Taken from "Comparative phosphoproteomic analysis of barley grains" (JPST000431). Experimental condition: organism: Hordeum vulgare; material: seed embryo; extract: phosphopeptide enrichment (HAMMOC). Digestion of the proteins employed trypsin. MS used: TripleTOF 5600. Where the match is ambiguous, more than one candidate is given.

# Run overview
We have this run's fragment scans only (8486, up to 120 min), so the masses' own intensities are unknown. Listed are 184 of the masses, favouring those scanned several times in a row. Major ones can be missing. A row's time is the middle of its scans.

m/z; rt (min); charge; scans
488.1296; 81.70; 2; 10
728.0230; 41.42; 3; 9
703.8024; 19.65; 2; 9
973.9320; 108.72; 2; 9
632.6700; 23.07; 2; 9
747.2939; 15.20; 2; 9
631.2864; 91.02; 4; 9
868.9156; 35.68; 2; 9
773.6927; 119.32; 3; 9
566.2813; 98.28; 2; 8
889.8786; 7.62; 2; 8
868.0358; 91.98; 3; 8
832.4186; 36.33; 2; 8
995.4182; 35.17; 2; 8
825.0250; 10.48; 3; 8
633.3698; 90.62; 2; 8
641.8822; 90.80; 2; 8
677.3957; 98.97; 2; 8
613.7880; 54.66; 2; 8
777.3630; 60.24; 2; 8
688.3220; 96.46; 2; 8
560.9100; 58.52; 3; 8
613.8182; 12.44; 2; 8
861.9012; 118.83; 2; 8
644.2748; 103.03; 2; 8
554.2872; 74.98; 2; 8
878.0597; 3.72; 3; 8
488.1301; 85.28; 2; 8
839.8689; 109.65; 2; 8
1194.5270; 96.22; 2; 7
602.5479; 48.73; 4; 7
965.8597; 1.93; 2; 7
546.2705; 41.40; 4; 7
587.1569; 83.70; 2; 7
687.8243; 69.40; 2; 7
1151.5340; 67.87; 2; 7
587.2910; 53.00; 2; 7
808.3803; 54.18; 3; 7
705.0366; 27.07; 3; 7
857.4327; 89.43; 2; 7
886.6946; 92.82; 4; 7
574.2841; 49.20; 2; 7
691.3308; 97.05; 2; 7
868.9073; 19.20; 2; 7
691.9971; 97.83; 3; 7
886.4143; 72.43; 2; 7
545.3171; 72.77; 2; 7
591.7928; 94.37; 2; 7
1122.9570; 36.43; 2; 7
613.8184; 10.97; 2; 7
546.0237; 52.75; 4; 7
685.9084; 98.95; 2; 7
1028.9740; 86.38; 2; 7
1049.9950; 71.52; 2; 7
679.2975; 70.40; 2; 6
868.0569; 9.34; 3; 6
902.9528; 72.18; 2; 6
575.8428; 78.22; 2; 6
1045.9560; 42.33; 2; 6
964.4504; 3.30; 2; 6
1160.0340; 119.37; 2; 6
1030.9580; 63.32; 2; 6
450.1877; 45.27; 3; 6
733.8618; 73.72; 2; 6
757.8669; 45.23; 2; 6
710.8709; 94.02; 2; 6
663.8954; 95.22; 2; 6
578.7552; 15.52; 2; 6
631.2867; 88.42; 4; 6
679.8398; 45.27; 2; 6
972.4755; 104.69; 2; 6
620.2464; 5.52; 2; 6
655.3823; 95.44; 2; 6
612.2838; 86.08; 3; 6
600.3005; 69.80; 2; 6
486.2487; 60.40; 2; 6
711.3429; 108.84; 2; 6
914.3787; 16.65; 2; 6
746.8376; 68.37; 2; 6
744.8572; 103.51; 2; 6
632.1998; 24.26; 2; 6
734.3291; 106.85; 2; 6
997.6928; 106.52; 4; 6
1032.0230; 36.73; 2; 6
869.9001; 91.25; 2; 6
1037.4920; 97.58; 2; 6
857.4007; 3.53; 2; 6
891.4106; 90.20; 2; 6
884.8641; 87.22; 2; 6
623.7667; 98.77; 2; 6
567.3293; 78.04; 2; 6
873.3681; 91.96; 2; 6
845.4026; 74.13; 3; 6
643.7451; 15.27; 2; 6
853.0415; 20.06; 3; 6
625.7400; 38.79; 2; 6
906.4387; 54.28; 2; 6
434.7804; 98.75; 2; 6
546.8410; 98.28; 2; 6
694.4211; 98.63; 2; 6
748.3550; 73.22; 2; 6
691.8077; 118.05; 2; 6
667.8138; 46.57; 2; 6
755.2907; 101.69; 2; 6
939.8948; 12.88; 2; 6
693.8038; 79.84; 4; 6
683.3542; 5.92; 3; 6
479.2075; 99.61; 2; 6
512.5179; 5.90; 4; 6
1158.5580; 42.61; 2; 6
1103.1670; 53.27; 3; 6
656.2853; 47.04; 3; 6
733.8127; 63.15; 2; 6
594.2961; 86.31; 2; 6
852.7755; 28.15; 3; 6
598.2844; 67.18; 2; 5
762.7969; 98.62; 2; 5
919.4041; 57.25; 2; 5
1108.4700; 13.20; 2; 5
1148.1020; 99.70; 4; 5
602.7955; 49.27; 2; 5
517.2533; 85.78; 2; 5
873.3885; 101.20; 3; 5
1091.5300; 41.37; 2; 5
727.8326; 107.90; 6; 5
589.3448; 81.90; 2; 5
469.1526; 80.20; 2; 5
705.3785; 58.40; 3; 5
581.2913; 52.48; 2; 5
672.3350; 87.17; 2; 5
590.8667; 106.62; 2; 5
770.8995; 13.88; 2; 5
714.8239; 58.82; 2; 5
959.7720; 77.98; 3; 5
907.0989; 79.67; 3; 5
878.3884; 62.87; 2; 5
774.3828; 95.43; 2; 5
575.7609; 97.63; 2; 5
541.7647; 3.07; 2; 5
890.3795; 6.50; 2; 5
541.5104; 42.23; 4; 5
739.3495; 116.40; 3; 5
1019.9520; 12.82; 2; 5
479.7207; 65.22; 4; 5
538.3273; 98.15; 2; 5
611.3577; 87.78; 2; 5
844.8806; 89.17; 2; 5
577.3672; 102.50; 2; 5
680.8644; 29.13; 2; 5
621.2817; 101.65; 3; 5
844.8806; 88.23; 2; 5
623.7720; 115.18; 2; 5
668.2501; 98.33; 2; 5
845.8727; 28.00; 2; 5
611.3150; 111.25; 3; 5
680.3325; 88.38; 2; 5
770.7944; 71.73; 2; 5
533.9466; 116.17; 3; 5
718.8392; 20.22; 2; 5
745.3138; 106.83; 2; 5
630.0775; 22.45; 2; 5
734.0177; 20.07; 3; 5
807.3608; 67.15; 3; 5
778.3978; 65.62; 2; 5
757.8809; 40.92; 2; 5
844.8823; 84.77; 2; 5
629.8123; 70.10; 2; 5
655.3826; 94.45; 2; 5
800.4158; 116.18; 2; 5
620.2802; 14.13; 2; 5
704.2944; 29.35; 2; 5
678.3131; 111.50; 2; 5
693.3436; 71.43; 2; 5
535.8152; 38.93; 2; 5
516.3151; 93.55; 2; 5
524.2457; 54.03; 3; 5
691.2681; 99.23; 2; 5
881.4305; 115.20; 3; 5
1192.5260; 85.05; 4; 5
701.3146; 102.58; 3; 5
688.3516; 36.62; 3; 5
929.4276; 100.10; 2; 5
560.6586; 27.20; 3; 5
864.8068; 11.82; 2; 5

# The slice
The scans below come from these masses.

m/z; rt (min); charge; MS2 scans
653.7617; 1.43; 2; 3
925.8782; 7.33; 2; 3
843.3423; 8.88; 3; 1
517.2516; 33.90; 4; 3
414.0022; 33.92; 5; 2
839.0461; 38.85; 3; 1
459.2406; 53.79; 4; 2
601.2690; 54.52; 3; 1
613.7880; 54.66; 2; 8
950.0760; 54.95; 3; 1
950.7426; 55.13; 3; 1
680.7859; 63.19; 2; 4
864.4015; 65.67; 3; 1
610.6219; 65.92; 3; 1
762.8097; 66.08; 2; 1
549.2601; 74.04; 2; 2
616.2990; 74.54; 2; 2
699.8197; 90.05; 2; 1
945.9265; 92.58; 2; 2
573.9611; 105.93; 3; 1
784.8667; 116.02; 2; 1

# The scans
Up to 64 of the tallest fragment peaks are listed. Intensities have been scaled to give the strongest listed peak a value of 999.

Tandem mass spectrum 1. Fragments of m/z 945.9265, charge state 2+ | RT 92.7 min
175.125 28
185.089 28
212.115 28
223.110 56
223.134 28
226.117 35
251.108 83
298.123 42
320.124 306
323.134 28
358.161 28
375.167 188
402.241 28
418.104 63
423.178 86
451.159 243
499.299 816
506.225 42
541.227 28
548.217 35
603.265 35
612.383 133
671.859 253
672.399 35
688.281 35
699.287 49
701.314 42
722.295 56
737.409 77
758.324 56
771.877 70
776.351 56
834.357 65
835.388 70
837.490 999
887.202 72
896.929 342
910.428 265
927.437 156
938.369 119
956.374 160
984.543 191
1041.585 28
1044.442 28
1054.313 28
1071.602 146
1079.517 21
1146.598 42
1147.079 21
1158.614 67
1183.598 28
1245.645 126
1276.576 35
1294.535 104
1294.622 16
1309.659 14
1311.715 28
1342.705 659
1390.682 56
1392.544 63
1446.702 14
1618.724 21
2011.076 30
Top hit: SYS(ph)MPSSSFPQLPNIR
P(correct): 75%
Competing matches: S(ph)YSMPSSSFPQLPNIR (25%)
The doubt is over which residue is modified.
Marked peaks, assuming the first: 402.241 is y3+ +NIR; 499.299 is y4+ +P; 612.383 is y5+ +L; 837.490 is y7+ +PQ; 984.543 is y8+ +F; 1071.602 is y9+ +S; 1158.614 is y10+ +S; 1245.645 is y11+ +S; 1342.705 is y12+ +P; 671.859 is y12++; 418.104 is b3+ +SYS(ph); 1392.544 is b12+; 771.877 is y14-H3PO4++; 320.124 is b3-H3PO4+; 451.159 is b4-H3PO4+; 548.217 is b5-H3PO4+; 722.295 is b7-H3PO4+; 956.374 is b9-H3PO4+; 223.110 is a2+; 896.929 is parent-H3PO4++; 185.089 is internal PS; 226.117 is internal PQ; 506.225 is internal PSSSF

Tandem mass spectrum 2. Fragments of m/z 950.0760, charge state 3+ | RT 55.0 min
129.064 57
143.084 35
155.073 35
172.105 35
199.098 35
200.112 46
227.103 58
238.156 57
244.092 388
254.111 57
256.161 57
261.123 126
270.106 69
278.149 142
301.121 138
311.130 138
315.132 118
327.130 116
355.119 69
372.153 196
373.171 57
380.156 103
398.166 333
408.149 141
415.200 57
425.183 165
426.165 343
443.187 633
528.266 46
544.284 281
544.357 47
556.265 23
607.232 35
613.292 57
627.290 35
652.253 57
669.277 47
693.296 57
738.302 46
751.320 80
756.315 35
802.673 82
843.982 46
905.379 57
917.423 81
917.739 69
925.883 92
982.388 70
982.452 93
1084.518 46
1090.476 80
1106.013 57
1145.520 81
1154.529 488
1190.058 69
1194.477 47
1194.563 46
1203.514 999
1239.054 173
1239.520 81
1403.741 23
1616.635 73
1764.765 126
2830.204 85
Top hit: AGDQAPESELAYDFGDESVRS(ph)PGSAGR
P(correct): 75%
Competing matches: AGDQAPESELAYDFGDES(ph)VRSPGSAGR (15%)
The doubt is over which residue is modified.
Marked peaks, assuming the first: 544.284 is y6+; 751.320 is y14++; 925.883 is y17++ +AYD; 1090.476 is y20++ +SEL; 1203.514 is y22++ +PE; 1239.054 is y23++ +A; 129.064 is b2+ +AG; 244.092 is b3+ +D; 372.153 is b4+ +Q; 443.187 is b5+ +A; 669.277 is b7+ +PE; 756.315 is b8+ +S; 1106.013 is y21-H3PO4++; 1154.529 is y22-H3PO4++; 1190.058 is y23-H3PO4++; 355.119 is b4-NH3+; 425.183 is b5-H2O+; 426.165 is b5-NH3+; 652.253 is b7-NH3+; 738.302 is b8-H2O+; 917.423 is parent-H3PO4+++; 227.103 is internal PE; 315.132 is internal DQA

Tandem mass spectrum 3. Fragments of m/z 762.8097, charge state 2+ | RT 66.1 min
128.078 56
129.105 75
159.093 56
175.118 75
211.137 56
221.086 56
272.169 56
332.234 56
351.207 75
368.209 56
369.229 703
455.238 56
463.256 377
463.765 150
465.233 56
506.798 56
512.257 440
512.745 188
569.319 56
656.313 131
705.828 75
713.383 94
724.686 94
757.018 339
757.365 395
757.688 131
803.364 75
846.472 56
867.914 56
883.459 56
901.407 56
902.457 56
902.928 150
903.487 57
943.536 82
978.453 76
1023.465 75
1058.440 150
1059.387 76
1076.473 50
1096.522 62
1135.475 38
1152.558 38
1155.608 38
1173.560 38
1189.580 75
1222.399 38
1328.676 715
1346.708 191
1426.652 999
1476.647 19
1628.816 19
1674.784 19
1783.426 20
Top hit: GYGGS(ph)PPHRS(ph)PPR
P(correct): 80%
Competing matches: GY(ph)GGSPPHRS(ph)PPR (10%)
The doubt is over which residue is modified.
Marked peaks, assuming the first: 175.118 is y1+ +R; 272.169 is y2+ +P; 369.229 is y3+ +P; 512.257 is y8++; 463.256 is y8-H3PO4++; 1058.440 is b10-H3PO4+

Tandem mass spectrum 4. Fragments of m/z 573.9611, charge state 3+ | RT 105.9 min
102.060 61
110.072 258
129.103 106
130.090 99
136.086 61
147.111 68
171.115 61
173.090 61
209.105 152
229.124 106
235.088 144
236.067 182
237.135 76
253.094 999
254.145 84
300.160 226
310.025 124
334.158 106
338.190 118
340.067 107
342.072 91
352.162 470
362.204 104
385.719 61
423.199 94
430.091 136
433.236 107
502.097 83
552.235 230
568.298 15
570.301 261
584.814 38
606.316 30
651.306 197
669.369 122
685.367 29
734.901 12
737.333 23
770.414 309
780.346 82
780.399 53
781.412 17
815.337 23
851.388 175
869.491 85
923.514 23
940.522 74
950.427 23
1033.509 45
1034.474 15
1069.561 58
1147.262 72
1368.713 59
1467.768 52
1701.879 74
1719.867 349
Top hit: DHVAEVEAVTVHASQK
P(correct): 99%
Marked peaks: 147.111 is y1+ +K; 362.204 is y3+ +SQ; 433.236 is y4+ +A; 570.301 is y5+ +H; 669.369 is y6+ +V; 770.414 is y7+ +T; 385.719 is y7++; 869.491 is y8+ +V; 940.522 is y9+ +A; 1069.561 is y10+ +E; 584.814 is y11++ +V; 1368.713 is y13+ +AE; 1467.768 is y14+ +V; 253.094 is b2+ +DH; 352.162 is b3+ +V; 423.199 is b4+ +A; 552.235 is b5+ +E; 651.306 is b6+ +V; 780.346 is b7+ +E; 851.388 is b8+ +A; 129.103 is y1-H2O+; 173.090 is y3-NH3++; 1033.509 is b10-H2O+; 1719.867 is parent+; 209.105 is internal HA; 237.135 is internal HV; 110.072 is Imm-H

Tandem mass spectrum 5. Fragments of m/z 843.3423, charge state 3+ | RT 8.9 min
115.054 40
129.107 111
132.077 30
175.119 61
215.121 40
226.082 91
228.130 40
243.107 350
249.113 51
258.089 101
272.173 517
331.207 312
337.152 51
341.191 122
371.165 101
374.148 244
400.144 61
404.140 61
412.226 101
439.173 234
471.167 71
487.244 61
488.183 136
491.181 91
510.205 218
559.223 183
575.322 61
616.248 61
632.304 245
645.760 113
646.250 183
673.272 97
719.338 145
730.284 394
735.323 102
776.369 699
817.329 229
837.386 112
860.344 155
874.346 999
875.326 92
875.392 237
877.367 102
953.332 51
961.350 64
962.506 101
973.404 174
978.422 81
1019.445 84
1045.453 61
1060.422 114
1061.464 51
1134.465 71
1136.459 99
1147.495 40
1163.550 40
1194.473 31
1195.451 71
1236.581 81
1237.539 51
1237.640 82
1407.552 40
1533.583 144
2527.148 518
Top hit: NQMNAGNFTSSDNSSVGSGYAS(ph)PR
P(correct): 99%
Marked peaks: 175.119 is y1+ +R; 272.173 is y2+ +P; 439.173 is y3+ +S(ph); 510.205 is y4+ +A; 673.272 is y5+ +Y; 817.329 is y7+ +SG; 874.346 is y8+ +G; 973.404 is y9+ +V; 1147.495 is y11+ +SS; 243.107 is b2+ +NQ; 374.148 is b3+ +M; 488.183 is b4+ +N; 559.223 is b5+ +A; 616.248 is b6+ +G; 730.284 is b7+ +N; 877.367 is b8+ +F; 978.422 is b9+ +T; 341.191 is y3-H3PO4+; 412.226 is y4-H3PO4+; 632.304 is y6-H3PO4+; 719.338 is y7-H3PO4+; 776.369 is y8-H3PO4+; 1163.550 is y12-H3PO4+; 1533.583 is y15-NH3+; 226.082 is b2-NH3+; 471.167 is b4-NH3+; 860.344 is b8-NH3+; 1134.465 is b11-H2O+; 404.140 is internal SSDN

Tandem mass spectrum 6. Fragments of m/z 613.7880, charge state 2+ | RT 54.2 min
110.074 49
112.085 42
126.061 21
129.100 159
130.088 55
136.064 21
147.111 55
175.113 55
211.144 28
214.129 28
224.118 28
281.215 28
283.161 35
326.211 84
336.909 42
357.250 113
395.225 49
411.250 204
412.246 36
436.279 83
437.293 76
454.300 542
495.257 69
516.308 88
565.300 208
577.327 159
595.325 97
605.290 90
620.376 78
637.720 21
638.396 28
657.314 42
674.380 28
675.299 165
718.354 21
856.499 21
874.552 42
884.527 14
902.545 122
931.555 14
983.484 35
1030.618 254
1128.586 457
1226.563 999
Top hit: KGRS(ph)PS(ph)PPLK
P(correct): 90%
Marked peaks: 147.111 is y1+ +K; 357.250 is y3+ +PL; 454.300 is y4+ +P; 718.354 is y6+ +PS(ph); 130.088 is y1-NH3+; 620.376 is y6-H3PO4+; 411.250 is b4-H3PO4+; 675.299 is b6-H3PO4+; 1226.563 is parent+

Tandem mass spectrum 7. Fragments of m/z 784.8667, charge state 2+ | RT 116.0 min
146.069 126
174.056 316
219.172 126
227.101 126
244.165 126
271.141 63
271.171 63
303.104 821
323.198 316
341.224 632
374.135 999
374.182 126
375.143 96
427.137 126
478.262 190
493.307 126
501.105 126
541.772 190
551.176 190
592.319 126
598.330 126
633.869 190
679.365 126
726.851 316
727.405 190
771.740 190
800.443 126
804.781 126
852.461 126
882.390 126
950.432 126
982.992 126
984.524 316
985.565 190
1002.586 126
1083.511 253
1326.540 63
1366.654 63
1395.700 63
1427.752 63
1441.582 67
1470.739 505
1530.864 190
Top hit: (ac)-MEALPSS(ph)PRHPPK
P(correct): 85%
Competing matches: (ac)-MEALPS(ph)SPRHPPK (15%)
The doubt is over which residue is modified.
Marked peaks, assuming the first: 244.165 is y2+ +PK; 341.224 is y3+ +P; 1395.700 is y12+; 174.056 is b1+ +(ac)-M; 303.104 is b2+ +E; 374.135 is b3+ +A; 800.443 is y7-H3PO4+; 984.524 is y9-H3PO4+

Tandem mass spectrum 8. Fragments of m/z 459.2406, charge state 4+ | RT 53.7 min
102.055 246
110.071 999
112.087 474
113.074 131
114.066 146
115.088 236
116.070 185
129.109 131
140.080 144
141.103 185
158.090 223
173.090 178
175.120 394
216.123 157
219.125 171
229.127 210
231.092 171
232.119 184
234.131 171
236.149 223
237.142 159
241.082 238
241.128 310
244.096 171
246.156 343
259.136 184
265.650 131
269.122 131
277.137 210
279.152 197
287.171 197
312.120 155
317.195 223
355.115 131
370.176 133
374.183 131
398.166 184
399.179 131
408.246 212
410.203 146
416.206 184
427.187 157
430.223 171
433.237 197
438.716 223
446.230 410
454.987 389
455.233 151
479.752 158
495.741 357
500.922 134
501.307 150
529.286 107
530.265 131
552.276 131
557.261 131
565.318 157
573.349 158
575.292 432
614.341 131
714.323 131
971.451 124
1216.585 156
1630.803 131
Top hit: HRRPAEENIREEAAR
P(correct): 99%
Marked peaks: 175.120 is y1+ +R; 246.156 is y2+ +A; 317.195 is y3+ +A; 446.230 is y4+ +E; 479.752 is y8++; 1216.585 is y10+ +EE; 438.716 is b7++; 495.741 is b8++ +N; 552.276 is b9++ +I; 530.265 is b13+++; 158.090 is y1-NH3+; 229.127 is y2-NH3+; 557.261 is y5-H2O+; 277.137 is b2-NH3+; 433.237 is b3-NH3+; 265.650 is b4-NH3++; 454.987 is parent-NH3++++; 102.055 is Imm-E; 110.071 is Imm-H; 112.087 is Imm-R-NH3; 455.233 is parent-NH3++++ 13C

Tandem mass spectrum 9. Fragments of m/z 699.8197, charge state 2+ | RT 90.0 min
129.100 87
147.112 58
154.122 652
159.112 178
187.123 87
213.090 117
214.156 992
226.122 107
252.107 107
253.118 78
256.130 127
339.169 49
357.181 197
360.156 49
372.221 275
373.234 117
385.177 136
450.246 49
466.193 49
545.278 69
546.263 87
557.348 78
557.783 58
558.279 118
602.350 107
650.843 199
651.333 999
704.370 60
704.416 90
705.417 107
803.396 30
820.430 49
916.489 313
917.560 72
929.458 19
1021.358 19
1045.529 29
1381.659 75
Top hit: SVS(ph)EPDFGKPQK
P(correct): 75%
Competing matches: S(ph)VSEPDFGKPQK (25%)
The doubt is over which residue is modified.
Marked peaks, assuming the first: 147.112 is y1+ +K; 372.221 is y3+ +PQ; 557.348 is y5+ +GK; 704.416 is y6+ +F; 916.489 is y8+ +PD; 1045.529 is y9+ +E; 129.100 is y1-H2O+; 557.783 is y10-H3PO4++; 256.130 is b3-H3PO4+; 385.177 is b4-H3PO4+; 159.112 is a2+; 650.843 is parent-H3PO4++; 360.156 is internal PDF

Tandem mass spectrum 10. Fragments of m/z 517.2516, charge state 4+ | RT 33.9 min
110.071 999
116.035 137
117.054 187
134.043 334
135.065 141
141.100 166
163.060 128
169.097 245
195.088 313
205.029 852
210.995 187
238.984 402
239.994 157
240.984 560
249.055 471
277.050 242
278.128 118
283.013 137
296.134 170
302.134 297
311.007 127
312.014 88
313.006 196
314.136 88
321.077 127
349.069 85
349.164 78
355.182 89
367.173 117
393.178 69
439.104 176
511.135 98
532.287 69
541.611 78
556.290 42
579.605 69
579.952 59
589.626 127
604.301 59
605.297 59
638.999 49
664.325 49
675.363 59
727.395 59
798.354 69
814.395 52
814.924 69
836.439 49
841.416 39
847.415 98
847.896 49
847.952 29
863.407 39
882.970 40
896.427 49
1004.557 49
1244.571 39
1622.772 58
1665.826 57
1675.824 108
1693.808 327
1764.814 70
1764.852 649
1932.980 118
Top hit: HGTAHTGPHGHHRPAAAAPAD
P(correct): 85%
Competing matches: other (15%)
Marked peaks: 134.043 is y1+ +D; 302.134 is y3+ +PA; 195.088 is b2+ +HG; 296.134 is b3+ +T; 367.173 is b4+ +A; 896.427 is b9+; 1622.772 is b16+; 1693.808 is b17+ +A; 847.415 is b17++; 1764.852 is b18+ +A; 1932.980 is b20+ +PA; 116.035 is y1-H2O+; 841.416 is y17-H2O++; 278.128 is b3-H2O+; 349.164 is b4-H2O+; 1675.824 is b17-H2O+; 1665.826 is a17+; 110.071 is Imm-H

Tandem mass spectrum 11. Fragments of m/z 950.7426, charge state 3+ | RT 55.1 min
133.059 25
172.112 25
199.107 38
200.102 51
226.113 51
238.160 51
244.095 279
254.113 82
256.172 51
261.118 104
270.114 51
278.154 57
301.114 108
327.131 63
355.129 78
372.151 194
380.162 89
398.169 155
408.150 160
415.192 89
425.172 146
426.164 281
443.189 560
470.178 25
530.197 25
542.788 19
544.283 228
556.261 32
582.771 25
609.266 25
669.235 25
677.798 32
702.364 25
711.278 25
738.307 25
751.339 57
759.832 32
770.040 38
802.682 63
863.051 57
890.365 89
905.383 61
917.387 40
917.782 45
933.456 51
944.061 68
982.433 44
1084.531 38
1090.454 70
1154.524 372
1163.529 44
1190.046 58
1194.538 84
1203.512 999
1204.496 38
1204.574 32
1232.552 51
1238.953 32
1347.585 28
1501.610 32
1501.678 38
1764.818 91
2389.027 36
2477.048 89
Top hit: AGDQAPESELAYDFGDESVRS(ph)PGSAGR at M+2
P(correct): 80%
Competing matches: AGDQAPESELAYDFGDESVRSPGS(ph)AGR at M+2 (5%); other (15%)
The doubt is over which residue is modified.
Marked peaks, assuming the first: 544.283 is y6+; 711.278 is y7+ +S(ph); 677.798 is y13++; 751.339 is y14++ +F; 890.365 is y16++ +YD; 982.433 is y18++ +LA; 1090.454 is y20++ +SE; 1203.512 is y22++ +PE; 2477.048 is y23+ +A; 244.095 is b3+ +AGD; 372.151 is b4+ +Q; 443.189 is b5+ +A; 1232.552 is b12+; 1347.585 is b13+ +D; 1084.531 is y11-H3PO4+; 542.788 is y11-H3PO4++; 582.771 is y11-H2O++; 917.387 is y17-NH3++; 933.456 is y18-H3PO4++; 2389.027 is y22-NH3+; 1154.524 is y22-H3PO4++; 1190.046 is y23-H3PO4++; 355.129 is b4-NH3+; 425.172 is b5-H2O+; 426.164 is b5-NH3+; 738.307 is b8-H2O+; 415.192 is a5+; 944.061 is parent-H2O+++; 200.102 is internal QA; 301.114 is internal GDQ; 556.261 is internal PESEL

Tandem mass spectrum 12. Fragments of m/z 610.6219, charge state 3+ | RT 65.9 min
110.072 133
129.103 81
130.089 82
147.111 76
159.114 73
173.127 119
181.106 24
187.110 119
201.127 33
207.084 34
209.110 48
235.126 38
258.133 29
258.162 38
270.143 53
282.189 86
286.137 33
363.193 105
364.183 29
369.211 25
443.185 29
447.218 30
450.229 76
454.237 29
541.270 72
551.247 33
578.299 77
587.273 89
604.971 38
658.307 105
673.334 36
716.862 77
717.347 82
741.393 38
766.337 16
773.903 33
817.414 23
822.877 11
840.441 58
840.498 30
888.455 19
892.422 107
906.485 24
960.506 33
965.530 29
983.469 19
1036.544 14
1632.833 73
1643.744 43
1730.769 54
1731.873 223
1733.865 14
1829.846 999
Top hit: VSLSVERS(ph)PHAHSSEK
P(correct): 90%
Competing matches: VSLS(ph)VERSPHAHSSEK (10%)
The doubt is over which residue is modified.
Marked peaks, assuming the first: 147.111 is y1+ +K; 363.193 is y3+ +SE; 587.273 is y5+ +HS; 658.307 is y6+ +A; 892.422 is y8+ +PH; 1643.744 is y14+; 1730.769 is y15+ +S; 187.110 is b2+ +VS; 673.334 is y12-H3PO4++; 716.862 is y13-H3PO4++; 1632.833 is y15-H3PO4+; 369.211 is b4-H2O+; 840.441 is b8-H3PO4+; 159.114 is a2+; 1829.846 is parent+; 110.072 is Imm-H

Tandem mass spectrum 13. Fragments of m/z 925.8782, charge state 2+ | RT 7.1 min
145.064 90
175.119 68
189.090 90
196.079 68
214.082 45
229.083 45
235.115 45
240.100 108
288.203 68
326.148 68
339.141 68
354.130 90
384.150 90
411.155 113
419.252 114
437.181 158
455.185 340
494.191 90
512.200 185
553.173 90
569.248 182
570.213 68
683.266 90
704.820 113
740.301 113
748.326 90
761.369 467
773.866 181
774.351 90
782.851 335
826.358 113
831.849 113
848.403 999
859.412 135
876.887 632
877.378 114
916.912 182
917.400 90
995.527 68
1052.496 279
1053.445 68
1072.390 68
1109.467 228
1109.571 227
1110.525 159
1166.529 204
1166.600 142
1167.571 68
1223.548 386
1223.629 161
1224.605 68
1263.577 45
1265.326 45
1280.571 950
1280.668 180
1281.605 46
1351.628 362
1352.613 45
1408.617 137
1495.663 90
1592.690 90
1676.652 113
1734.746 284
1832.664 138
Top hit: TSS(ph)SGAGGGGGFSGGNNMLR
P(correct): 80%
Competing matches: TS(ph)SSGAGGGGGFSGGNNMLR (10%); TSSS(ph)GAGGGGGFSGGNNMLR (10%)
The doubt is over which residue is modified.
Marked peaks, assuming the first: 175.119 is y1+ +R; 288.203 is y2+ +L; 419.252 is y3+ +M; 761.369 is y7+; 848.403 is y8+ +S; 1052.496 is y10+ +GF; 1166.529 is y12+ +GG; 1223.548 is y13+ +G; 1280.571 is y14+ +G; 1351.628 is y15+ +A; 1408.617 is y16+ +G; 704.820 is y16++; 1495.663 is y17+ +S; 748.326 is y17++; 831.849 is y18++ +S(ph); 189.090 is b2+ +TS; 1676.652 is b19+; 1263.577 is y14-NH3+; 782.851 is y18-H3PO4++; 826.358 is y19-H3PO4++; 553.173 is b6-H2O+; 1072.390 is b13-H2O+; 876.887 is parent-H3PO4++

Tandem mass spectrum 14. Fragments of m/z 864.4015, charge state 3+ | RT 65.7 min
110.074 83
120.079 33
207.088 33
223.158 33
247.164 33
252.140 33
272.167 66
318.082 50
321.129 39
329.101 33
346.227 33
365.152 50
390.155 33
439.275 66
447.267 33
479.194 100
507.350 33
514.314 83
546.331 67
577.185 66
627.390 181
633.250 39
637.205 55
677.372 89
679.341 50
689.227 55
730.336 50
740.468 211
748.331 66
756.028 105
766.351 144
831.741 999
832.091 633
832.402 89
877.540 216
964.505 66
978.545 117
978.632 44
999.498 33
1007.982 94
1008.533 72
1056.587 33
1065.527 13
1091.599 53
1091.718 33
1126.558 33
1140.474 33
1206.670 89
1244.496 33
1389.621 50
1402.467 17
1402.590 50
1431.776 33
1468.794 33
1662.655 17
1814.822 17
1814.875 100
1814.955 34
Top hit: SAS(ph)HNSLSGSDDFDLTHLLNKPR
P(correct): 55%
Competing matches: S(ph)ASHNSLSGSDDFDLTHLLNKPR (40%)
The doubt is over which residue is modified.
Marked peaks, assuming the first: 272.167 is y2+ +PR; 514.314 is y4+ +NK; 627.390 is y5+ +L; 740.468 is y6+ +L; 877.540 is y7+ +H; 439.275 is y7++; 546.331 is y9++ +LT; 677.372 is y11++ +FD; 1468.794 is y12+ +D; 1814.875 is y16+; 964.505 is y17++ +L; 577.185 is b5+; 999.498 is y18-NH3++; 365.152 is b4-H3PO4+; 479.194 is b5-H3PO4+; 766.351 is b8-H3PO4+; 1140.474 is b12-H3PO4+; 831.741 is parent-H3PO4+++; 110.074 is Imm-H; 120.079 is Imm-F

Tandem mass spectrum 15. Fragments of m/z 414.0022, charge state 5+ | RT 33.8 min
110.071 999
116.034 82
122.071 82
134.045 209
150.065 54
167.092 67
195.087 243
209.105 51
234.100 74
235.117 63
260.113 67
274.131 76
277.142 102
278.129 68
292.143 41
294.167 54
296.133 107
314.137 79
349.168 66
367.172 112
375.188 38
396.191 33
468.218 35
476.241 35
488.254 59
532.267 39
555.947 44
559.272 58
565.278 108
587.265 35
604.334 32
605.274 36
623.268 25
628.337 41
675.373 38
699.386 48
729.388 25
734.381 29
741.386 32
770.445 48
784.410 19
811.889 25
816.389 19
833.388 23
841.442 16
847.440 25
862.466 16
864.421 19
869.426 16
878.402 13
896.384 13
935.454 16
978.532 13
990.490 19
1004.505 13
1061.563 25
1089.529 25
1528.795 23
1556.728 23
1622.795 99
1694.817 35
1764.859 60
The same neutral mass as scan 10, in a different charge state and at about the same time. The peaks in common include scan 10's b2+, b3+, b4+, b16+, b18+ and y1+.
Top hit: HGTAHTGPHGHHRPAAAAPAD
P(correct): 85%
Competing matches: other (15%)
Marked peaks: 134.045 is y1+ +D; 375.188 is y19^5; 195.087 is b2+ +HG; 296.133 is b3+ +T; 367.172 is b4+ +A; 605.274 is b6+ +HT; 1622.795 is b16+; 811.889 is b16++; 565.278 is b17+++ +A; 1764.859 is b18+ +A; 116.034 is y1-H2O+; 278.129 is b3-H2O+; 349.168 is b4-H2O+; 587.265 is b6-H2O+; 878.402 is b9-H2O+; 468.218 is b10-H2O++; 167.092 is a2+; 209.105 is internal AH; 235.117 is internal PH; 294.167 is internal HR; 110.071 is Imm-H

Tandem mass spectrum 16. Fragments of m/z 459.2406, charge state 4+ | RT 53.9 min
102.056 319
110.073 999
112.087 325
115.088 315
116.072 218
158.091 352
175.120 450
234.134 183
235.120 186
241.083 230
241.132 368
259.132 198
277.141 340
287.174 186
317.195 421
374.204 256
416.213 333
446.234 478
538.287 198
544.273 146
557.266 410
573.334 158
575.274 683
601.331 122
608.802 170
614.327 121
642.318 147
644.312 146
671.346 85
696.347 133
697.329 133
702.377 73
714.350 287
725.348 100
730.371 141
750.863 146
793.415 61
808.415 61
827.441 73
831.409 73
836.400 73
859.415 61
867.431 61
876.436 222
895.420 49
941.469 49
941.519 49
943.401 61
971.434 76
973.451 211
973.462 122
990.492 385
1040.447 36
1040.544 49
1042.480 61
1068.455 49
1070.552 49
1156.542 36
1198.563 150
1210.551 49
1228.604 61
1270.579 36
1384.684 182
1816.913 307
Same precursor as scan 8 and at about the same time. Recurring here: scan 8's y1+, y3+ and y4+.
Top hit: HRRPAEENIREEAAR
P(correct): 99%
Marked peaks: 175.120 is y1+ +R; 317.195 is y3+ +AA; 446.234 is y4+ +E; 575.274 is y5+ +E; 544.273 is y9++; 608.802 is y10++ +E; 644.312 is y11++ +A; 1384.684 is y12+ +P; 374.204 is b6++; 876.436 is b7+ +E; 990.492 is b8+ +N; 158.091 is y1-NH3+; 557.266 is y5-H2O+; 714.350 is y6-NH3+; 827.441 is y7-NH3+; 941.469 is y8-NH3+; 1198.563 is y10-H2O+; 1270.579 is y11-NH3+; 277.141 is b2-NH3+; 601.331 is b5-NH3+; 730.371 is b6-NH3+; 859.415 is b7-NH3+; 973.462 is b8-NH3+; 750.863 is b12-NH3++; 102.056 is Imm-E; 110.073 is Imm-H; 112.087 is Imm-R-NH3

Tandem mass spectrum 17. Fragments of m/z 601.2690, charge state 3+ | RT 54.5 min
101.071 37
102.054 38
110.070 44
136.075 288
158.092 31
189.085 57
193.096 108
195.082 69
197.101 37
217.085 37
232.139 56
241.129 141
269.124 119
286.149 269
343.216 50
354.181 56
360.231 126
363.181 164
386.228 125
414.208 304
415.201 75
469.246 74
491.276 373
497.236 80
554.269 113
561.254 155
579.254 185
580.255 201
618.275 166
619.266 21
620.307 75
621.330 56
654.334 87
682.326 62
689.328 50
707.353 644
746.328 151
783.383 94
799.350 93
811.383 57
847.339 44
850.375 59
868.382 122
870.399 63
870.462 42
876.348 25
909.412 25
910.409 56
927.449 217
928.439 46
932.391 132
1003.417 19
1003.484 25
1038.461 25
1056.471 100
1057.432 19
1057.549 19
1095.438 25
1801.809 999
Top hit: REQM(ox)GQEGYSEMGRK
P(correct): 99%
Marked peaks: 360.231 is y3+ +GRK; 491.276 is y4+ +M; 620.307 is y5+ +E; 707.353 is y6+ +S; 354.181 is y6++; 870.399 is y7+ +Y; 927.449 is y8+ +G; 1056.471 is y9+ +E; 286.149 is b2+ +RE; 414.208 is b3+ +Q; 561.254 is b4+ +M(ox); 618.275 is b5+ +G; 746.328 is b6+ +Q; 932.391 is b8+ +EG; 1095.438 is b9+ +Y; 689.328 is y6-H2O+; 909.412 is y8-H2O+; 910.409 is y8-NH3+; 1038.461 is y9-H2O+; 269.124 is b2-NH3+; 554.269 is b5-CH4SO+; 682.326 is b6-CH4SO+; 101.071 is Imm-Q; 102.054 is Imm-E; 136.075 is Imm-Y

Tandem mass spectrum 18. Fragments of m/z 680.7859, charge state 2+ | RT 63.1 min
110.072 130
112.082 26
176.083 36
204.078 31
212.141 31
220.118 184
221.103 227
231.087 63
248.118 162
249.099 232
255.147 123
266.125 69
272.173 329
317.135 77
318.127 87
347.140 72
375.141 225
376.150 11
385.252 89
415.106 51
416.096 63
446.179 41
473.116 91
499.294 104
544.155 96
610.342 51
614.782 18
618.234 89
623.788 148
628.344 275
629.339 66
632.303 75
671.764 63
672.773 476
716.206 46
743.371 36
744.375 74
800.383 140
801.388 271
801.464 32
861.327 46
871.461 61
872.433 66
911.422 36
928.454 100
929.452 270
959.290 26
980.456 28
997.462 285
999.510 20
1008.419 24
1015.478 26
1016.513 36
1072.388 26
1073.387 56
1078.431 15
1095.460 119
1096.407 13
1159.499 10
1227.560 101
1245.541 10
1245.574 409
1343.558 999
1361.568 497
Top hit: QHS(ph)GAGDENLPR
P(correct): 99%
Marked peaks: 272.173 is y2+ +PR; 385.252 is y3+ +L; 499.294 is y4+ +N; 628.344 is y5+ +E; 743.371 is y6+ +D; 800.383 is y7+ +G; 928.454 is y9+ +GA; 1095.460 is y10+ +S(ph); 266.125 is b2+ +QH; 255.147 is y2-NH3+; 610.342 is y5-H2O+; 911.422 is y9-NH3+; 997.462 is y10-H3PO4+; 1078.431 is y10-NH3+; 248.118 is b2-H2O+; 249.099 is b2-NH3+; 415.106 is b3-H2O+; 416.096 is b3-NH3+; 473.116 is b4-NH3+; 544.155 is b5-NH3+; 716.206 is b7-NH3+; 318.127 is b7-H3PO4++; 959.290 is b9-NH3+; 1072.388 is b10-NH3+; 110.072 is Imm-H

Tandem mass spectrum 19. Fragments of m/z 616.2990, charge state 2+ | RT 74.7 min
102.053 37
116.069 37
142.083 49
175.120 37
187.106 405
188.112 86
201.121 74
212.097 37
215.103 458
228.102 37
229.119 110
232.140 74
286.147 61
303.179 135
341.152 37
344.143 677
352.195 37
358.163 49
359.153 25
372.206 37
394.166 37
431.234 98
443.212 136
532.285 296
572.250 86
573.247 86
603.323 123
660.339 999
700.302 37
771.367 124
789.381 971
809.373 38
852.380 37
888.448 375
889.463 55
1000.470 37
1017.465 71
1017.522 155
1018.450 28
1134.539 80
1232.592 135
Top hit: DVEVEGATQAGR
P(correct): 99%
Marked peaks: 175.120 is y1+ +R; 232.140 is y2+ +G; 303.179 is y3+ +A; 431.234 is y4+ +Q; 532.285 is y5+ +T; 603.323 is y6+ +A; 660.339 is y7+ +G; 789.381 is y8+ +E; 888.448 is y9+ +V; 215.103 is b2+ +DV; 344.143 is b3+ +E; 443.212 is b4+ +V; 572.250 is b5+ +E; 700.302 is b7+ +GA; 1000.470 is b10+ +TQA; 286.147 is y3-NH3+; 771.367 is y8-H2O+; 187.106 is a2+; 201.121 is internal VE-CO; 229.119 is internal VE; 359.153 is internal EGAT; 102.053 is Imm-E

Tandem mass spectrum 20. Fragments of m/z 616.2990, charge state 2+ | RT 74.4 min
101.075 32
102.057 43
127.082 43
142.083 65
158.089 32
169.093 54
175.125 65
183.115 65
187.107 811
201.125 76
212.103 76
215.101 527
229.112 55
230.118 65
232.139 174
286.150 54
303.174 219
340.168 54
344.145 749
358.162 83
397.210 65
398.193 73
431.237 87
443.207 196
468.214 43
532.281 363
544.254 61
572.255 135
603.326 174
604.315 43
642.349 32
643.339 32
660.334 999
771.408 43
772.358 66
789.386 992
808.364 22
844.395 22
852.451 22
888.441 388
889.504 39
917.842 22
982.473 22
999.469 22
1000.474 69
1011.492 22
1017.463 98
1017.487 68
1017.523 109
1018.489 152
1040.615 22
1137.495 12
Same precursor as scan 19 and at about the same time. Shared peaks include scan 19's y2+, y3+, y4+, y5+, y6+, y7+, y8+ and y9+.
Top hit: DVEVEGATQAGR
P(correct): 99%
Marked peaks: 232.139 is y2+ +GR; 303.174 is y3+ +A; 431.237 is y4+ +Q; 532.281 is y5+ +T; 603.326 is y6+ +A; 660.334 is y7+ +G; 789.386 is y8+ +E; 888.441 is y9+ +V; 1017.487 is y10+ +E; 215.101 is b2+ +DV; 344.145 is b3+ +E; 443.207 is b4+ +V; 572.255 is b5+ +E; 1000.474 is b10+; 158.089 is y1-NH3+; 286.150 is y3-NH3+; 772.358 is y8-NH3+; 999.469 is y10-H2O+; 187.107 is a2+; 358.162 is internal EVE

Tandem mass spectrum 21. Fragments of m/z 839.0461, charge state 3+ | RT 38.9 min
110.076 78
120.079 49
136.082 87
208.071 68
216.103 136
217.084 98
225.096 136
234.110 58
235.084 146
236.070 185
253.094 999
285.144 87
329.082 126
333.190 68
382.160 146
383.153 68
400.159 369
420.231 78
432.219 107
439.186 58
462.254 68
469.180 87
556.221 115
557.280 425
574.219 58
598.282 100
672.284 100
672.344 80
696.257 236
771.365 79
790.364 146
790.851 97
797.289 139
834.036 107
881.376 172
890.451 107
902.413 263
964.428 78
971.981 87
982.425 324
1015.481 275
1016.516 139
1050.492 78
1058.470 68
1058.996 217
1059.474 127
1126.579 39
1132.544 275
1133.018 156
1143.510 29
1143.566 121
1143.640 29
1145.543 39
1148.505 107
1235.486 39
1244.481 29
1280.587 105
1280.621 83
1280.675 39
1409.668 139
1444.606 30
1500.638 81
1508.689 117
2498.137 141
Top hit: DHFSSYGNVVEHQIMVDHSTGR
P(correct): 90%
Marked peaks: 333.190 is y3+ +TGR; 557.280 is y5+ +HS; 771.365 is y7+ +VD; 902.413 is y8+ +M; 1015.481 is y9+ +I; 1143.566 is y10+ +Q; 1280.621 is y11+ +H; 1409.668 is y12+ +E; 253.094 is b2+ +DH; 400.159 is b3+ +F; 574.219 is b5+ +SS; 1500.638 is b13+; 235.084 is b2-H2O+; 469.180 is b4-H2O+; 556.221 is b5-H2O+; 225.096 is a2+; 120.079 is Imm-F

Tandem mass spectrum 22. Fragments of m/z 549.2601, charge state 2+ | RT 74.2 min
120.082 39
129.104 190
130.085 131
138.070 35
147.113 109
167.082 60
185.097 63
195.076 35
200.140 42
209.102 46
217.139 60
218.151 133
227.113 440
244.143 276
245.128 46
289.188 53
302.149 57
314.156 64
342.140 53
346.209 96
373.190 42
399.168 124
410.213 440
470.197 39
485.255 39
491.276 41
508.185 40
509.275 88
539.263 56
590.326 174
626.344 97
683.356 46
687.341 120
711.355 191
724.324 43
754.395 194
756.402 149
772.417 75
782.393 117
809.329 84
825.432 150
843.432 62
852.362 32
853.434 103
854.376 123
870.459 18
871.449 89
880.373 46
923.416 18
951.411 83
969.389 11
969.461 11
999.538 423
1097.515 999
Top hit: SRPS(ph)PFGAAK
P(correct): 99%
Marked peaks: 147.113 is y1+ +K; 218.151 is y2+ +A; 289.188 is y3+ +A; 346.209 is y4+ +G; 590.326 is y6+ +PF; 854.376 is y8+ +PS(ph); 244.143 is b2+ +SR; 508.185 is b4+ +PS(ph); 809.329 is b7+ +PFG; 880.373 is b8+ +A; 951.411 is b9+ +A; 129.104 is y1-H2O+; 130.085 is y1-NH3+; 200.140 is y2-H2O+; 756.402 is y8-H3PO4+; 227.113 is b2-NH3+; 410.213 is b4-H3PO4+; 711.355 is b7-H3PO4+; 782.393 is b8-H3PO4+; 853.434 is b9-H3PO4+; 923.416 is a9+; 1097.515 is parent+; 245.128 is internal PF; 302.149 is internal PFG; 373.190 is internal PFGA; 120.082 is Imm-F

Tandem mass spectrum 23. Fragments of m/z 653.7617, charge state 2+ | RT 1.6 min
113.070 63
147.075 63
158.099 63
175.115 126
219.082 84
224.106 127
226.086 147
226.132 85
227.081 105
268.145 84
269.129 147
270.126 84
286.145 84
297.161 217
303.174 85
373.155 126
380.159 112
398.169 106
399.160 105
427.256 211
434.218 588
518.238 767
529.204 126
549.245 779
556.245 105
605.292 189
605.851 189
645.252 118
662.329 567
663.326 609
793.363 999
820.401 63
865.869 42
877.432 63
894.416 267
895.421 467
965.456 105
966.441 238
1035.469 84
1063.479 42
Top hit: SS(ph)SATMLDMQR
P(correct): 35%
Competing matches: S(ph)SSATMLDMQR (30%); SSS(ph)ATMLDMQR (30%)
The doubt is over which residue is modified.
Marked peaks, assuming the first: 303.174 is y2+ +QR; 434.218 is y3+ +M; 549.245 is y4+ +D; 662.329 is y5+ +L; 793.363 is y6+ +M; 894.416 is y7+ +T; 965.456 is y8+ +A; 518.238 is y9-NH3++; 645.252 is parent-NH3++

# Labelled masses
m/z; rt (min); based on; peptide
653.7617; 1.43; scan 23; SS(ph)SATMLDMQR (site uncertain)
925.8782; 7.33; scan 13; TSS(ph)SGAGGGGGFSGGNNMLR (site uncertain)
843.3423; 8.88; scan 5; NQMNAGNFTSSDNSSVGSGYAS(ph)PR
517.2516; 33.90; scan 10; HGTAHTGPHGHHRPAAAAPAD
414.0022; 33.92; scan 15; HGTAHTGPHGHHRPAAAAPAD
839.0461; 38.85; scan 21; DHFSSYGNVVEHQIMVDHSTGR
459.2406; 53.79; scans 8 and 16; HRRPAEENIREEAAR
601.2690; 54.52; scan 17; REQM(ox)GQEGYSEMGRK
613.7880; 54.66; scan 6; KGRS(ph)PS(ph)PPLK
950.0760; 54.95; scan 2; AGDQAPESELAYDFGDESVRS(ph)PGSAGR (site uncertain)
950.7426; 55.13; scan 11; AGDQAPESELAYDFGDESVRS(ph)PGSAGR at M+2 (site uncertain)
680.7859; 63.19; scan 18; QHS(ph)GAGDENLPR
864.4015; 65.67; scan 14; SAS(ph)HNSLSGSDDFDLTHLLNKPR (site uncertain)
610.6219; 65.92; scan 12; VSLSVERS(ph)PHAHSSEK (site uncertain)
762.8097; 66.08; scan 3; GYGGS(ph)PPHRS(ph)PPR (site uncertain)
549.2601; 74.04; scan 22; SRPS(ph)PFGAAK
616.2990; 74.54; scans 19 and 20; DVEVEGATQAGR
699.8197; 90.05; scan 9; SVS(ph)EPDFGKPQK (site uncertain)
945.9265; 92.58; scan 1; SYS(ph)MPSSSFPQLPNIR (site uncertain)
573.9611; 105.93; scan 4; DHVAEVEAVTVHASQK
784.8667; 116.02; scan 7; (ac)-MEALPSS(ph)PRHPPK (site uncertain)